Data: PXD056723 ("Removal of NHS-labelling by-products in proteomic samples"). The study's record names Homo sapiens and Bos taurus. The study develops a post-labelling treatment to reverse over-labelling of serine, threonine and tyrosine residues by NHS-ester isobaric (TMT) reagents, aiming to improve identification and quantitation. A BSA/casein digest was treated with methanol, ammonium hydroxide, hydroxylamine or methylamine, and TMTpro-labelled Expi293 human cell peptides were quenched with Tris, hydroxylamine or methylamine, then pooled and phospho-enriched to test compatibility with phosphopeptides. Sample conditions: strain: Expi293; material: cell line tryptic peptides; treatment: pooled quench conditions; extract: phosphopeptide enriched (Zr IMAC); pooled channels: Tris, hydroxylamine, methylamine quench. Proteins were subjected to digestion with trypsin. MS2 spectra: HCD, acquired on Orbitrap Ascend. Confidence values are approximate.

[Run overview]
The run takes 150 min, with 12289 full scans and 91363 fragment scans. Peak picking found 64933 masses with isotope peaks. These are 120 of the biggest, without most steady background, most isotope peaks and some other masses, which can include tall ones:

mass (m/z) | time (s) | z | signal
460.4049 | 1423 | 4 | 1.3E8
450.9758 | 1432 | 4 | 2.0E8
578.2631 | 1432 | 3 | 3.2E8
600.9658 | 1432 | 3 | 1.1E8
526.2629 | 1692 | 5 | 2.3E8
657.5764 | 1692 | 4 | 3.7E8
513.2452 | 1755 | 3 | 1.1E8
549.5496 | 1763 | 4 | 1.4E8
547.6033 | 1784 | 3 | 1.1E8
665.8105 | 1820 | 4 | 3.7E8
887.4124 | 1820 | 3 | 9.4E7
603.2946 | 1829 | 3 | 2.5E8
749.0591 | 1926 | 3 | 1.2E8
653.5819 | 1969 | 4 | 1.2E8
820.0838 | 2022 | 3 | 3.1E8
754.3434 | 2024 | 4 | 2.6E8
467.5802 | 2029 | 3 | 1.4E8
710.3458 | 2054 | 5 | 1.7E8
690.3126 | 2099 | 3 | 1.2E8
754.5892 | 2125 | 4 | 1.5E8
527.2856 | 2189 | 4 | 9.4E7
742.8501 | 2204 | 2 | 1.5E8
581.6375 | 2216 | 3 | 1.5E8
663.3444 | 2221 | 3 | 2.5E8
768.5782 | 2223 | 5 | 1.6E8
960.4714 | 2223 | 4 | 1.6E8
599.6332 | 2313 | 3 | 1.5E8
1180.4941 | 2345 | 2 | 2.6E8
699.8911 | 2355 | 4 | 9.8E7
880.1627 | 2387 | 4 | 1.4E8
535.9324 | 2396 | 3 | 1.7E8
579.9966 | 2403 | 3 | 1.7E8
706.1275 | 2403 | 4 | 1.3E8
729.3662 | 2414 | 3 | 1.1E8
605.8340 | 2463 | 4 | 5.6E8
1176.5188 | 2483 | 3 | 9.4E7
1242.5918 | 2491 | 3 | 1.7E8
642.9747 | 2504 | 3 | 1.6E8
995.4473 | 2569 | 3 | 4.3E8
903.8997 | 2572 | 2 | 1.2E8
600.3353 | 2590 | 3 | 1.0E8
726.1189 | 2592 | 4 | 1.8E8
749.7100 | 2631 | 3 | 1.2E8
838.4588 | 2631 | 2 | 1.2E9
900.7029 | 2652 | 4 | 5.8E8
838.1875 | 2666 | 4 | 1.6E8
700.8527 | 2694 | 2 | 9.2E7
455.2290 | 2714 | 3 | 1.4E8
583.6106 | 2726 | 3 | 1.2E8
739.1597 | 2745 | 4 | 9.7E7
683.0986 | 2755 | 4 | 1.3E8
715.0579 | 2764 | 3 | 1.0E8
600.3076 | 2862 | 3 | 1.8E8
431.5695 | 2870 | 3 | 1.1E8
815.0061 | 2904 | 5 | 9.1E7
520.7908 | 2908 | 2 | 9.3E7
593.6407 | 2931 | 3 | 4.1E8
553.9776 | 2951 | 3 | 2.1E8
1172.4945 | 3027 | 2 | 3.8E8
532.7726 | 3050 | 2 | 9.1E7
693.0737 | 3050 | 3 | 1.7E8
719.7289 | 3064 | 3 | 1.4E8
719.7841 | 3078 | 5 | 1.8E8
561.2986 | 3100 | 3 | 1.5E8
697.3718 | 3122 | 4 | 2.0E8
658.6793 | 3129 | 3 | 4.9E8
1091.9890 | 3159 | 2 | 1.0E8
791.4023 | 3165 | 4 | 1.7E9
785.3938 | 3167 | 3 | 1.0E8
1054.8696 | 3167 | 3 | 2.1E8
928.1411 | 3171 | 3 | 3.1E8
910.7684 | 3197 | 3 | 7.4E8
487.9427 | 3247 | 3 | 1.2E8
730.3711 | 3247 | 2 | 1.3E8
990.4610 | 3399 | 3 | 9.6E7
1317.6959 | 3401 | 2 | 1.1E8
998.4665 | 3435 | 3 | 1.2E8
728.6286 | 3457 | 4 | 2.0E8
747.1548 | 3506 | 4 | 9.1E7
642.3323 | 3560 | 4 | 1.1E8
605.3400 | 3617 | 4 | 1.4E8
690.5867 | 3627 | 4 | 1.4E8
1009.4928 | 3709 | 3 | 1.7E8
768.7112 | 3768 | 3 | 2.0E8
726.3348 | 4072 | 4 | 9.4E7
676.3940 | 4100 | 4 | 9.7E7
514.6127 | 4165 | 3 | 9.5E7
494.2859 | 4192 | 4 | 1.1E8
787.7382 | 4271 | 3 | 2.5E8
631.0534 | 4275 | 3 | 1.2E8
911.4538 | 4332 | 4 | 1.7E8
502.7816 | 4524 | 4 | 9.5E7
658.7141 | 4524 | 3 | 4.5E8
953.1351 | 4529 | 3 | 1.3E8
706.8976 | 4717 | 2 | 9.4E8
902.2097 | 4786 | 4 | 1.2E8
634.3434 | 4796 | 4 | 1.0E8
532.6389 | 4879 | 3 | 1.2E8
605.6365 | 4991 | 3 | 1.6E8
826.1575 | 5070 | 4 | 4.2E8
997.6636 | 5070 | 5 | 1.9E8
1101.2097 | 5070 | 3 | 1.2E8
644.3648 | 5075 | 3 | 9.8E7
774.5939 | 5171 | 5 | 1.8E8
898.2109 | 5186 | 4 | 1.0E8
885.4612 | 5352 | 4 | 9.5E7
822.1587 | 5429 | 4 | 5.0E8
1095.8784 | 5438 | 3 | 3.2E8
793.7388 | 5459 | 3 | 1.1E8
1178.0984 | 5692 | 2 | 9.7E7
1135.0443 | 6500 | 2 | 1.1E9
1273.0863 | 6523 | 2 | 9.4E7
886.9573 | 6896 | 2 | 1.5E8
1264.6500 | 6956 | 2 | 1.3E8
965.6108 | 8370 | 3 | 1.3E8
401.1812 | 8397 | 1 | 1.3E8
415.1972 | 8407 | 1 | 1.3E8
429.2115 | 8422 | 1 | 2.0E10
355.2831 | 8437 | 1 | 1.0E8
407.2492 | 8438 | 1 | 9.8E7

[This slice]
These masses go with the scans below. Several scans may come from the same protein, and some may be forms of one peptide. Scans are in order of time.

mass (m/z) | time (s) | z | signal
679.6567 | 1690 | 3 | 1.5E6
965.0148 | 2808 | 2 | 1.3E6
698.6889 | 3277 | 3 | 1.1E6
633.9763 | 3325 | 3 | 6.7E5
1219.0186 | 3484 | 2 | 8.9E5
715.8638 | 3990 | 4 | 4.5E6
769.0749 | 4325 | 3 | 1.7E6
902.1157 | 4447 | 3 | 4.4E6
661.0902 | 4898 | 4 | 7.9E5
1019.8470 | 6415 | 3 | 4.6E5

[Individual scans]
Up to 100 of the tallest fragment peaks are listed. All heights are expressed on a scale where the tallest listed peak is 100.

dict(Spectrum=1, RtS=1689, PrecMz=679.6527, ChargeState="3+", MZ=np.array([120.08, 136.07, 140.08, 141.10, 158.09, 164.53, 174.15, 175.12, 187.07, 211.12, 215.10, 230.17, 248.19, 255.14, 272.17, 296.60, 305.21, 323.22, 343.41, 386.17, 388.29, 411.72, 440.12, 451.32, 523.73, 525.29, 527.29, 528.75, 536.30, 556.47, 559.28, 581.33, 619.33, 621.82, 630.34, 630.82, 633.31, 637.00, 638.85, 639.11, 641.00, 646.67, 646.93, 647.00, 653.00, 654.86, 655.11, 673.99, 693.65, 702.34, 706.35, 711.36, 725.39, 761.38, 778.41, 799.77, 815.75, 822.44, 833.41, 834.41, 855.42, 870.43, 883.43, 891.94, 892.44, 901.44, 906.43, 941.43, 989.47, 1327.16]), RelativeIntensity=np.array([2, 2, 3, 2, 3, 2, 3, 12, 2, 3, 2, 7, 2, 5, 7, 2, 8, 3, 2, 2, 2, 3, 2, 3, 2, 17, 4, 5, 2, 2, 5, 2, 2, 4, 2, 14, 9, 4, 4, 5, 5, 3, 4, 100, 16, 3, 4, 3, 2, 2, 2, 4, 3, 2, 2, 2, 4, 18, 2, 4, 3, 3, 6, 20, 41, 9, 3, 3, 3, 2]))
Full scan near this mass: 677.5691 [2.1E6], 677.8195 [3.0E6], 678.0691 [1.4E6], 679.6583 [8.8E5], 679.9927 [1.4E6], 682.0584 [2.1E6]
Proposed sequence: (tmtpro)-SGS(ph)DAGEARPPTPASPR, 70% / (tmtpro)-S(ph)GSDAGEARPPTPASPR, 30%
Annotated peaks for the leading candidate: 158.09 = y1-NH3, 175.12 = y1, 187.07 = internal DA, 255.14 = y2-NH3, 272.17 = y2, 305.21 = tag ion, 411.72 = y8(2+), 525.29 = y10(2+), 527.29 = y5, 559.28 = b9-H3PO4(2+), 633.31 = b4-H3PO4, 647.00 = prec-H3PO4(3+), 702.34 = y14-H2O(2+), 711.36 = y14(2+), 725.39 = y7, 761.38 = b6-H3PO4, 822.44 = y8, 834.41 = b15-H3PO4(2+)

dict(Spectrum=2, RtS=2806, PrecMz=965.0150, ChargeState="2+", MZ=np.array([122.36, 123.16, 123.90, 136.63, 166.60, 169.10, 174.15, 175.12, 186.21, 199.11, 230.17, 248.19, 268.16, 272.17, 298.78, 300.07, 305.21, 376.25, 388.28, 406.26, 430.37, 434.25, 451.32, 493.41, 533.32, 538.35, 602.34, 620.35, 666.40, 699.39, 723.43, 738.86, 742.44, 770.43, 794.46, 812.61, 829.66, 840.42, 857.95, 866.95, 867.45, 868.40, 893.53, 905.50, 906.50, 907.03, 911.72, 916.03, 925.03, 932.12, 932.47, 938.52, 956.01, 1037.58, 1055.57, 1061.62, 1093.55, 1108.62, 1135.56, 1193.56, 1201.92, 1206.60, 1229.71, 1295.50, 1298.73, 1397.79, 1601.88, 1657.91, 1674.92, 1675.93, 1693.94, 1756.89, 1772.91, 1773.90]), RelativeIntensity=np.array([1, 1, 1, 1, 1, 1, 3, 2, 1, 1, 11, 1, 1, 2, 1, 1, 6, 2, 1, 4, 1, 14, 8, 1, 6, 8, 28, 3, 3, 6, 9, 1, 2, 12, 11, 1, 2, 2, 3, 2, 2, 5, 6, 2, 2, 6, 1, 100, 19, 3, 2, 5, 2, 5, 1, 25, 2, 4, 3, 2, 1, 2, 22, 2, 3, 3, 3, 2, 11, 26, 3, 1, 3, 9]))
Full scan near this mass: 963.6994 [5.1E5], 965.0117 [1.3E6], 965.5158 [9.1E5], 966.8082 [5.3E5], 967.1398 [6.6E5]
Proposed sequence: (tmtpro)-EVS(ph)PAPAVAGQSK(tmtpro), 99%
Annotated peaks: 169.10 = internal PA, 268.16 = internal PAV, 305.21 = tag ion, 406.26 = a1, 434.25 = b1, 451.32 = y1, 533.32 = b2, 538.35 = y2, 602.34 = b3-H3PO4, 666.40 = y3, 699.39 = b4-H3PO4, 723.43 = y4, 770.43 = b5-H3PO4, 794.46 = y5, 840.42 = a5, 868.40 = b5, 893.53 = y6, 916.03 = prec-H3PO4(2+), 938.52 = b7-H3PO4, 956.01 = prec-H2O(2+), 1037.58 = b8-H3PO4, 1061.62 = y8, 1108.62 = b9-H3PO4, 1135.56 = b8, 1206.60 = b9, 1229.71 = y10, 1298.73 = y11-H3PO4, 1397.79 = y12-H3PO4

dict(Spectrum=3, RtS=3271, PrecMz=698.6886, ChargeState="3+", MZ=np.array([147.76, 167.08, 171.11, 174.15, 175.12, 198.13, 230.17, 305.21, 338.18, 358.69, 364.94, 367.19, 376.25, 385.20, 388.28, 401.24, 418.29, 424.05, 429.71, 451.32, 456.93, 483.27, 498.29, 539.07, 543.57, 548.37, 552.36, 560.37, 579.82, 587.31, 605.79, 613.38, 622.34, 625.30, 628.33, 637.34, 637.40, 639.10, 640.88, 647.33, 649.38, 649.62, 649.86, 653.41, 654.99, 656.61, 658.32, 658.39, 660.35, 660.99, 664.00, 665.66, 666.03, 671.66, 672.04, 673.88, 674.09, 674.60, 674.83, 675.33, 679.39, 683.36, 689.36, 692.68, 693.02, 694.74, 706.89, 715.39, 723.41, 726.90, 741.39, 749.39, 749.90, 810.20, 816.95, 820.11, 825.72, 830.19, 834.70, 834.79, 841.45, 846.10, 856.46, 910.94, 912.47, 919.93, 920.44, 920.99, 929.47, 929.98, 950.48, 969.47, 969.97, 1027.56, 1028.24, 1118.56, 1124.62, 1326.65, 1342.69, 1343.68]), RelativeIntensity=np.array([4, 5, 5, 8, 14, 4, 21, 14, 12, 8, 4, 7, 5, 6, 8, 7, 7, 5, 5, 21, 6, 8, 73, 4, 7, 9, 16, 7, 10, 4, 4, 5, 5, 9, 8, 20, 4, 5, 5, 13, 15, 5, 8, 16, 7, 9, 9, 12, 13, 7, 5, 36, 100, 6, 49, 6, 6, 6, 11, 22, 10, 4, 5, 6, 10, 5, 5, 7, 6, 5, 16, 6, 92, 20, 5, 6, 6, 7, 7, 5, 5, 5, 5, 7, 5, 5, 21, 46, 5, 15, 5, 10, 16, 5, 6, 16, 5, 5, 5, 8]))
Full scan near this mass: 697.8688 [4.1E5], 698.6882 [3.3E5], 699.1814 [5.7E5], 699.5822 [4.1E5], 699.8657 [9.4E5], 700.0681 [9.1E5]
Proposed sequence: (tmtpro)-ALAQAGRGEDRS(ph)PPTAL, 90%
Annotated peaks: 305.21 = tag ion, 367.19 = internal PPTA, 376.25 = b1, 401.24 = y4, 498.29 = y5, 560.37 = b3, 579.82 = b9(2+), 628.33 = b10-H2O(2+), 637.34 = b10(2+), 666.03 = prec-H3PO4(3+), 692.68 = prec-H2O(3+), 693.02 = prec-H2O(3+)+i, 715.39 = b11(2+), 723.41 = y7-H3PO4, 749.90 = b12-H3PO4(2+)

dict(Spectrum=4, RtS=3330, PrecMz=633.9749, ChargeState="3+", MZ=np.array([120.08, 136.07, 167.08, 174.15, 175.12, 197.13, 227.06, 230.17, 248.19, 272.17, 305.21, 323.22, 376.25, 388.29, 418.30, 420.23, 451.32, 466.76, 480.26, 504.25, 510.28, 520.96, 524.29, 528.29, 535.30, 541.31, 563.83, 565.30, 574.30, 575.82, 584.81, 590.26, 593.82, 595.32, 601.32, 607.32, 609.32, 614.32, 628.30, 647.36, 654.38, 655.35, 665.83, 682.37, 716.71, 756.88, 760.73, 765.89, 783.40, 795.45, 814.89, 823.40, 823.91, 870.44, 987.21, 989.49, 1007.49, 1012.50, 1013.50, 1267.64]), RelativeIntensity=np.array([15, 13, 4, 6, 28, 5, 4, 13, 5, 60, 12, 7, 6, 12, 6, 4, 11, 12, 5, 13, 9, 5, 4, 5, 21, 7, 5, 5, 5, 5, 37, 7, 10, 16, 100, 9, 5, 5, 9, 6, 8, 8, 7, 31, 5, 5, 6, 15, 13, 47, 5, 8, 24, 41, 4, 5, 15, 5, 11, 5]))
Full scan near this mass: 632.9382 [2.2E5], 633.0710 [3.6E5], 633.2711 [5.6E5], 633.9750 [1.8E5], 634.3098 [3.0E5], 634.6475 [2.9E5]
Proposed sequence: (tmtpro)-TEFLHSQNSLS(ph)PR, 80% / (tmtpro)-TEFLHSQNS(ph)LSPR, 20%
Annotated peaks for the leading candidate: 120.08 = immonium F, 175.12 = y1, 272.17 = y2, 305.21 = tag ion, 466.76 = b5(2+), 504.25 = y9-H3PO4(2+), 510.28 = b6(2+), 535.30 = b2, 541.31 = y5-H3PO4, 565.30 = b7-H2O(2+), 574.30 = b7(2+), 601.32 = prec-H3PO4(3+), 628.30 = prec-NH3(3+), 654.38 = a3, 655.35 = y6-H3PO4, 665.83 = b9-H2O(2+), 682.37 = b3, 765.89 = b11-H3PO4(2+), 783.40 = y7-H3PO4, 795.45 = b4, 870.44 = y8-H3PO4, 1007.49 = y9-H3PO4, 1267.64 = y11-H3PO4

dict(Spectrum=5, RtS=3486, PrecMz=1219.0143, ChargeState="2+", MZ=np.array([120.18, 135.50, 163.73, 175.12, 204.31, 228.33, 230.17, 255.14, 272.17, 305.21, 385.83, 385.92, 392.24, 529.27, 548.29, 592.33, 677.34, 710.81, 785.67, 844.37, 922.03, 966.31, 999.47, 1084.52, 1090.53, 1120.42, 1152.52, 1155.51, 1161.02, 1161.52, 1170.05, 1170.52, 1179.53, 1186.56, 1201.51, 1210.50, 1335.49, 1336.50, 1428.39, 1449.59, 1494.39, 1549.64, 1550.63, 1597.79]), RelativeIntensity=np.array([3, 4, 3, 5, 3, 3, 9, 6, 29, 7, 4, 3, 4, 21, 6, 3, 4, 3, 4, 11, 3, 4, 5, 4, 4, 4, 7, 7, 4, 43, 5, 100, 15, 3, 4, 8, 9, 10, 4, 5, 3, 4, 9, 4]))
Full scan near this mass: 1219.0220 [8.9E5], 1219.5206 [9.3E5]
Proposed sequence: (tmtpro)-SSS(ph)EITLSEC(cam)DAEDAGEPR, 65% / (tmtpro)-SS(ph)SEITLSEC(cam)DAEDAGEPR, 30%
Annotated peaks for the leading candidate: 175.12 = y1, 255.14 = y2-NH3, 272.17 = y2, 305.21 = tag ion, 392.24 = b1, 529.27 = y5, 548.29 = b3-H3PO4, 677.34 = b4-H3PO4, 844.37 = y8, 1084.52 = b7-H2O, 1210.50 = prec-NH3(2+), 1335.49 = y12, 1336.50 = y12+i, 1549.64 = y14

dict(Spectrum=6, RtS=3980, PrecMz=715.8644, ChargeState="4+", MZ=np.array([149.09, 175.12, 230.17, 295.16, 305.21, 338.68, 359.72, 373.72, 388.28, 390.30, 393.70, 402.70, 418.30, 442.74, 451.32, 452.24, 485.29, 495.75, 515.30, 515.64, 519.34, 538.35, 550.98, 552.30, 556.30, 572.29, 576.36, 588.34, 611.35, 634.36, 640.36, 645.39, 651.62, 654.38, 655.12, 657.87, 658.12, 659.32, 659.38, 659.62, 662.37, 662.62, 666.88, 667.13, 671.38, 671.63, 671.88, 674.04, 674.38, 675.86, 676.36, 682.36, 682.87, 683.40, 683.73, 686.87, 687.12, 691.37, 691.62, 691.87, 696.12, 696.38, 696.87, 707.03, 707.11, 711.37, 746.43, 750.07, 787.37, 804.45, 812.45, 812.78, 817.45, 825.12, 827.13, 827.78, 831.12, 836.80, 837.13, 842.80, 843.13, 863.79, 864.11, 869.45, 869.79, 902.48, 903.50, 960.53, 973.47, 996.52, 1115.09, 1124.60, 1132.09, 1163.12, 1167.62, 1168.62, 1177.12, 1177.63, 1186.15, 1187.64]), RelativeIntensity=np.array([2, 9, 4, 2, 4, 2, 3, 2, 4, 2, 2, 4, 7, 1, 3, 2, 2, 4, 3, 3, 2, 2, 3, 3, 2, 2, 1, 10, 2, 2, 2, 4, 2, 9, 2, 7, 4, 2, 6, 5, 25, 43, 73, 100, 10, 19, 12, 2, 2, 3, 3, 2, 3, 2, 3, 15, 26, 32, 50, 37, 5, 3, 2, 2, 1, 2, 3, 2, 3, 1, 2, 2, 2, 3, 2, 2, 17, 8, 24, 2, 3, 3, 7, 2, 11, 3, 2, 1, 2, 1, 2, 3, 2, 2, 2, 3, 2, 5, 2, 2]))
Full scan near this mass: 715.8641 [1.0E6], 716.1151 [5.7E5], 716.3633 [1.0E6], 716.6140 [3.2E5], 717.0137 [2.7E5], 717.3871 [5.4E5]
Proposed sequence: (tmtpro)-LTGS(ph)TSS(ph)LNK(tmtpro)LSVQSSGNRR, 30% / (tmtpro)-LTGS(ph)TS(ph)SLNK(tmtpro)LSVQSSGNRR, 30% / (tmtpro)-LTGST(ph)SS(ph)LNK(tmtpro)LSVQSSGNRR, 10% / (tmtpro)-LTGST(ph)S(ph)SLNK(tmtpro)LSVQSSGNRR, 10%
Annotated peaks for the leading candidate: 149.09 = y3(3+), 175.12 = y1, 295.16 = y5(2+), 305.21 = tag ion, 338.68 = y6(2+), 390.30 = a1, 393.70 = y7-H2O(2+), 402.70 = y7(2+), 418.30 = b1, 452.24 = y8(2+), 495.75 = y9(2+), 519.34 = b2, 552.30 = y10(2+), 572.29 = y5-NH3, 576.36 = b3, 588.34 = y13(3+), 645.39 = b4-H3PO4, 659.32 = y6-NH3, 691.37 = prec-H3PO4(4+), 691.62 = prec-H3PO4(4+)+i, 691.87 = prec-H3PO4(4+)+2i, 711.37 = prec-H2O(4+), 746.43 = b5-H3PO4, 787.37 = y7-NH3, 973.47 = y9-NH3

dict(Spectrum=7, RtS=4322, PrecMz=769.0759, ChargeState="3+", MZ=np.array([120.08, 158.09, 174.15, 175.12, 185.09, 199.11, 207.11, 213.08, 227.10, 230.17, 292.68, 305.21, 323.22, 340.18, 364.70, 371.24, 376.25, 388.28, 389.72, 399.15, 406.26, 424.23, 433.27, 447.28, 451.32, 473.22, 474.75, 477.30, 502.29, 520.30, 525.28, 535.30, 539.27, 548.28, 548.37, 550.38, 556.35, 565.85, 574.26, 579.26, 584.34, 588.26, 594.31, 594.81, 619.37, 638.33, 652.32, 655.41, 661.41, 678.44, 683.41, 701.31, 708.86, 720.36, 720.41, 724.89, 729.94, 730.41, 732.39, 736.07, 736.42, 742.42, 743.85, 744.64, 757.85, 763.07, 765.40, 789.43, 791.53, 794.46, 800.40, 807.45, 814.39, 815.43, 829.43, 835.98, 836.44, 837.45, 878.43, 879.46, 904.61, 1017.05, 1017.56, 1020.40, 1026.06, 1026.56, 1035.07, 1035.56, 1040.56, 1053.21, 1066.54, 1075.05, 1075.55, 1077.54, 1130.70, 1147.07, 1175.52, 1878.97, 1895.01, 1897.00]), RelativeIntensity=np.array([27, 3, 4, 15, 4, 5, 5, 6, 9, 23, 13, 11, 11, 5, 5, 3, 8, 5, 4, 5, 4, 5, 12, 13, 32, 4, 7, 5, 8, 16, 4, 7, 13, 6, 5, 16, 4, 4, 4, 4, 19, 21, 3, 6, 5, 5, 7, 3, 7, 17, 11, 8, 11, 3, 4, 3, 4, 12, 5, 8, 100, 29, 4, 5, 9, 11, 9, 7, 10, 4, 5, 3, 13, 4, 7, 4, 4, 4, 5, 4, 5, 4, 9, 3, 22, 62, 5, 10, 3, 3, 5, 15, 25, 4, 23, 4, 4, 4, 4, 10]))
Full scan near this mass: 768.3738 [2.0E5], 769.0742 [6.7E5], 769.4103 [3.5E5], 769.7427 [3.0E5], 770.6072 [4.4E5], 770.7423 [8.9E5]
Proposed sequence: (tmtpro)-TESRS(ph)TEPELIQVK(tmtpro), 90% / (tmtpro)-TES(ph)RSTEPELIQVK(tmtpro), 5%
Annotated peaks for the leading candidate: 305.21 = tag ion, 340.18 = internal PEL, 389.72 = b4(2+), 406.26 = b1, 424.23 = b5-H3PO4(2+), 451.32 = y1, 473.22 = b5(2+), 474.75 = b6-H3PO4(2+), 535.30 = b2, 539.27 = b7-H3PO4(2+), 550.38 = y2, 565.85 = y7(2+), 579.26 = b7-H2O(2+), 588.26 = b7(2+), 652.32 = b9-H3PO4(2+), 661.41 = y3-NH3, 678.44 = y3, 701.31 = b9(2+), 708.86 = b10-H3PO4(2+), 736.42 = prec-H3PO4(3+), 757.85 = b10(2+), 763.07 = prec-H2O(3+), 765.40 = b11-H3PO4(2+), 791.53 = y4, 814.39 = b11(2+), 829.43 = b12-H3PO4(2+), 878.43 = b12(2+), 904.61 = y5, 1077.54 = b7-H3PO4, 1130.70 = y7, 1175.52 = b7

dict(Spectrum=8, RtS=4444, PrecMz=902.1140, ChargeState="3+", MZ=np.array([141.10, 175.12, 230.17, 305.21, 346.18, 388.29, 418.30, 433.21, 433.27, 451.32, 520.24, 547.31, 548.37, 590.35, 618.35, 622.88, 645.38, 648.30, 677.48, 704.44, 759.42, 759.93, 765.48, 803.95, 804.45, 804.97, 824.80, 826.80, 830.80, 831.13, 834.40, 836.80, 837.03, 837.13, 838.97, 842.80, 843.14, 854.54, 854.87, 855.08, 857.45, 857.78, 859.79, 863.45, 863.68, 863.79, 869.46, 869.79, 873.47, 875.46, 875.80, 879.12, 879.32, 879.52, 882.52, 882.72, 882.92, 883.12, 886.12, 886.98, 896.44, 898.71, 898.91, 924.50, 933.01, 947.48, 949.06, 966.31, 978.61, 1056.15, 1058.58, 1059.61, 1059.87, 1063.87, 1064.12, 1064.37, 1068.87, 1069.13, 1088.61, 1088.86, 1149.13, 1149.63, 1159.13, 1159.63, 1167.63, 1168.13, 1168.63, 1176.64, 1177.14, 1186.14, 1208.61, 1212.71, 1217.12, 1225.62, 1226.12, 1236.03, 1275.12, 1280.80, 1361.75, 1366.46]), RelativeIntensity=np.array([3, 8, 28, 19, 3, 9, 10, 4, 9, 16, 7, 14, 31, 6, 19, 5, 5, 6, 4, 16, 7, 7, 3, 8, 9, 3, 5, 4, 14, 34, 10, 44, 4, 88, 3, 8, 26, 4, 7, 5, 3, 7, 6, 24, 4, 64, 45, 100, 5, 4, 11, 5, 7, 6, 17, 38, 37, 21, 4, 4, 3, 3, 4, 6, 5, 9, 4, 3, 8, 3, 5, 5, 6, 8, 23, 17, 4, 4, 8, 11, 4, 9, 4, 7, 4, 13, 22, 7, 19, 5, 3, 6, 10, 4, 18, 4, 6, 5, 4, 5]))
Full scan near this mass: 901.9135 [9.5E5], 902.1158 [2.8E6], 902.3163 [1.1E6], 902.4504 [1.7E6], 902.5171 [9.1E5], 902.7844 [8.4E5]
Proposed sequence: (tmtpro)-LTGS(ph)TSS(ph)LNK(tmtpro)LSVQSSGNR, 20% / (tmtpro)-LTGS(ph)TS(ph)SLNK(tmtpro)LSVQSSGNR, 15% / (tmtpro)-LT(ph)GSTSS(ph)LNK(tmtpro)LSVQSSGNR, 10% / (tmtpro)-LT(ph)GSTS(ph)SLNK(tmtpro)LSVQSSGNR, 10%
Annotated peaks for the leading candidate: 175.12 = y1, 305.21 = tag ion, 346.18 = y3, 418.30 = b1, 433.21 = y4, 520.24 = y5, 548.37 = a3, 645.38 = b4-H3PO4, 648.30 = y6, 803.95 = y12(2+), 804.45 = y12(2+)+i, 834.40 = y8, 869.46 = prec-H3PO4(3+), 869.79 = prec-H3PO4(3+)+i, 886.98 = b11-H3PO4(2+), 896.44 = prec-NH3(3+), 947.48 = y9

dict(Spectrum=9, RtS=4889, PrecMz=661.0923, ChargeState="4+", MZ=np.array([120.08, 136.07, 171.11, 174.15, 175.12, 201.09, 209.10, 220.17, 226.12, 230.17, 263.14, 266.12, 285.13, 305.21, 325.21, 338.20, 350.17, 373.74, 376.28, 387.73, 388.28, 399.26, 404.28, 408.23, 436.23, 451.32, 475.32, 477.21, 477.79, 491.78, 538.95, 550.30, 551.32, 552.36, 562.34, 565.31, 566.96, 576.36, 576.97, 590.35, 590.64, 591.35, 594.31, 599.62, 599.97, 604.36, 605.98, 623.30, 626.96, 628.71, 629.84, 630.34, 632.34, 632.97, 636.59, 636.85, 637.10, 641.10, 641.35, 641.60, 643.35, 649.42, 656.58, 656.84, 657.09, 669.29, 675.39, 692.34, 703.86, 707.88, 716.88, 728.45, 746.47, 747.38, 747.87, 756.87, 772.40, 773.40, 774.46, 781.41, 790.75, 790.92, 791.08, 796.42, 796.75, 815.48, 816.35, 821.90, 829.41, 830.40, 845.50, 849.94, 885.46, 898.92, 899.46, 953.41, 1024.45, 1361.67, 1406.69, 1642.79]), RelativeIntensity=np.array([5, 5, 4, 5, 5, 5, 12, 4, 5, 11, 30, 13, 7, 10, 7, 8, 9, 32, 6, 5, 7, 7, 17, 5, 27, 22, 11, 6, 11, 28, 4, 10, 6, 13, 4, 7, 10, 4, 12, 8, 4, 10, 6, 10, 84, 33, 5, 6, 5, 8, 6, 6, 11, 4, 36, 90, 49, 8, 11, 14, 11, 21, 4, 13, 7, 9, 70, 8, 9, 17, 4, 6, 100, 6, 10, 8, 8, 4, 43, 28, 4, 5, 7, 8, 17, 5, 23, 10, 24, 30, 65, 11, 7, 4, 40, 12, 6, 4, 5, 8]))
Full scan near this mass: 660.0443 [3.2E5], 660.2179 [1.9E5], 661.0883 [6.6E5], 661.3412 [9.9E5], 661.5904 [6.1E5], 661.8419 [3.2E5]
Proposed sequence: (tmtpro)-VAEAVAHFEAQRDS(ph)PPTK(tmtpro), 99%
Annotated peaks: 120.08 = immonium F, 171.11 = internal AV, 201.09 = internal AE, 209.10 = internal AH, 285.13 = internal HF, 305.21 = tag ion, 325.21 = y3(2+), 373.74 = y4(2+), 376.28 = a1, 404.28 = b1, 451.32 = y1, 475.32 = b2, 491.78 = b7(2+), 552.36 = y2, 565.31 = b8(2+), 576.36 = a3, 576.97 = b13(3+), 599.62 = y12(3+), 604.36 = b3, 623.30 = y13(3+), 629.84 = b9(2+), 630.34 = b9(2+)+i, 636.59 = prec-H3PO4(4+), 636.85 = prec-H3PO4(4+)+i, 637.10 = prec-H3PO4(4+)+2i, 643.35 = y9-H3PO4(2+), 649.42 = y3, 656.58 = prec-H2O(4+), 675.39 = b4, 692.34 = y9(2+), 707.88 = y10-H3PO4(2+), 728.45 = y4-H2O, 746.47 = y4, 747.87 = y10-H2O(2+), 756.87 = y10(2+), 774.46 = b5, 781.41 = y11-H3PO4(2+), 815.48 = y5-H3PO4, 830.40 = y11(2+), 845.50 = b6, 849.94 = y12-H3PO4(2+), 885.46 = y13-H3PO4(2+), 898.92 = y12(2+), 899.46 = b14-H3PO4(2+)

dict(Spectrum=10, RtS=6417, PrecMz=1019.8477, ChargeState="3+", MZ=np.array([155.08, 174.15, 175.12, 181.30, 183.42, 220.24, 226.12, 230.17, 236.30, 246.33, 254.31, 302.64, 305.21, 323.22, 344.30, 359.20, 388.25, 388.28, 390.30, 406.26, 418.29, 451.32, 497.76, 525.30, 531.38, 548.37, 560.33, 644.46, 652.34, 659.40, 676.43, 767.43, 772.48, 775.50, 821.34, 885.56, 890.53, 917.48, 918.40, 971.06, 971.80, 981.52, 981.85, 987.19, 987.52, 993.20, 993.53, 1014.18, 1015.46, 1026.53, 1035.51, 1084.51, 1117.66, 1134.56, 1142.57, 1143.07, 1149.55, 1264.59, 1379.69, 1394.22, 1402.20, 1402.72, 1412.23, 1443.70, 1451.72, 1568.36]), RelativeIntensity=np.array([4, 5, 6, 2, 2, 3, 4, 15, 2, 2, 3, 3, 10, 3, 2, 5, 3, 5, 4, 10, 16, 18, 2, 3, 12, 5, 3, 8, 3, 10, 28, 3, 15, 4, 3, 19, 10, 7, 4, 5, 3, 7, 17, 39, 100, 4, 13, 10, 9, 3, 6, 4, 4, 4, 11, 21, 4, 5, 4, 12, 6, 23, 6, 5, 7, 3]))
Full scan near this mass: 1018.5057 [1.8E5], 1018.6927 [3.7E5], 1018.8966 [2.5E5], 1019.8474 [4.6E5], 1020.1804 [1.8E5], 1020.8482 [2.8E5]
Proposed sequence: (tmtpro)-LIIMDNLGPEQERDTGQS(ph)PQK(tmtpro), 85% / (tmtpro)-LIIMDNLGPEQERDT(ph)GQSPQK(tmtpro), 5%
Annotated peaks for the leading candidate: 305.21 = tag ion, 390.30 = a1, 418.29 = b1, 451.32 = y1, 531.38 = b2, 644.46 = b3, 659.40 = y3-NH3, 676.43 = y3, 775.50 = b4, 890.53 = b5, 987.19 = prec-H3PO4(3+), 987.52 = prec-H3PO4(3+)+i, 1014.18 = prec-NH3(3+), 1035.51 = b16-NH3(2+), 1084.51 = y16(2+), 1117.66 = b7, 1142.57 = b18-H3PO4(2+), 1143.07 = b18-H3PO4(2+)+i

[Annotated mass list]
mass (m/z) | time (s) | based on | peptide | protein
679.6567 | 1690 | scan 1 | (tmtpro)-SGS(ph)DAGEARPPTPASPR (site uncertain) | SIPA1
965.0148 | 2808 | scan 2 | (tmtpro)-EVS(ph)PAPAVAGQSK(tmtpro) | SIPA1L3
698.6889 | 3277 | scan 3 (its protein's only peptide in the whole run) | (tmtpro)-ALAQAGRGEDRS(ph)PPTAL | MKNK1 (rests on one peptide)
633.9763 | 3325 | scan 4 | (tmtpro)-TEFLHSQNSLS(ph)PR (site uncertain) | SIPA1
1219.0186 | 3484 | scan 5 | (tmtpro)-SSS(ph)EITLSEC(cam)DAEDAGEPR (site uncertain) | SIPA1L3
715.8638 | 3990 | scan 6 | (tmtpro)-LTGS(ph)TSS(ph)LNK(tmtpro)LSVQSSGNRR (only a guess) | EXOC1, if the peptide is right
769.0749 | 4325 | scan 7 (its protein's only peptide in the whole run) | (tmtpro)-TESRS(ph)TEPELIQVK(tmtpro) (site uncertain) | SLC1A5 (rests on one peptide)
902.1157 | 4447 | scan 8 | (tmtpro)-LTGS(ph)TSS(ph)LNK(tmtpro)LSVQSSGNR (only a guess) | EXOC1, if the peptide is right
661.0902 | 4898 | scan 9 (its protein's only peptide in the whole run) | (tmtpro)-VAEAVAHFEAQRDS(ph)PPTK(tmtpro) | FBXO46 (rests on one peptide)
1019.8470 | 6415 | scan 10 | (tmtpro)-LIIMDNLGPEQERDTGQS(ph)PQK(tmtpro) (site uncertain) | SIPA1L3

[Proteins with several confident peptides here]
- Scans 1 and 4: 2 peptides of Signal-induced proliferation-associated protein 1 (SIPA1, Q96FS4). These scans cover residues 53-69 and 829-841 of its 1042 residues.
- Scans 2, 5 and 10: 3 peptides of Signal-induced proliferation-associated 1-like protein 3 (SIPA1L3, O60292). These scans cover residues 170-188, 1362-1374 and 1517-1537 of its 1781 residues.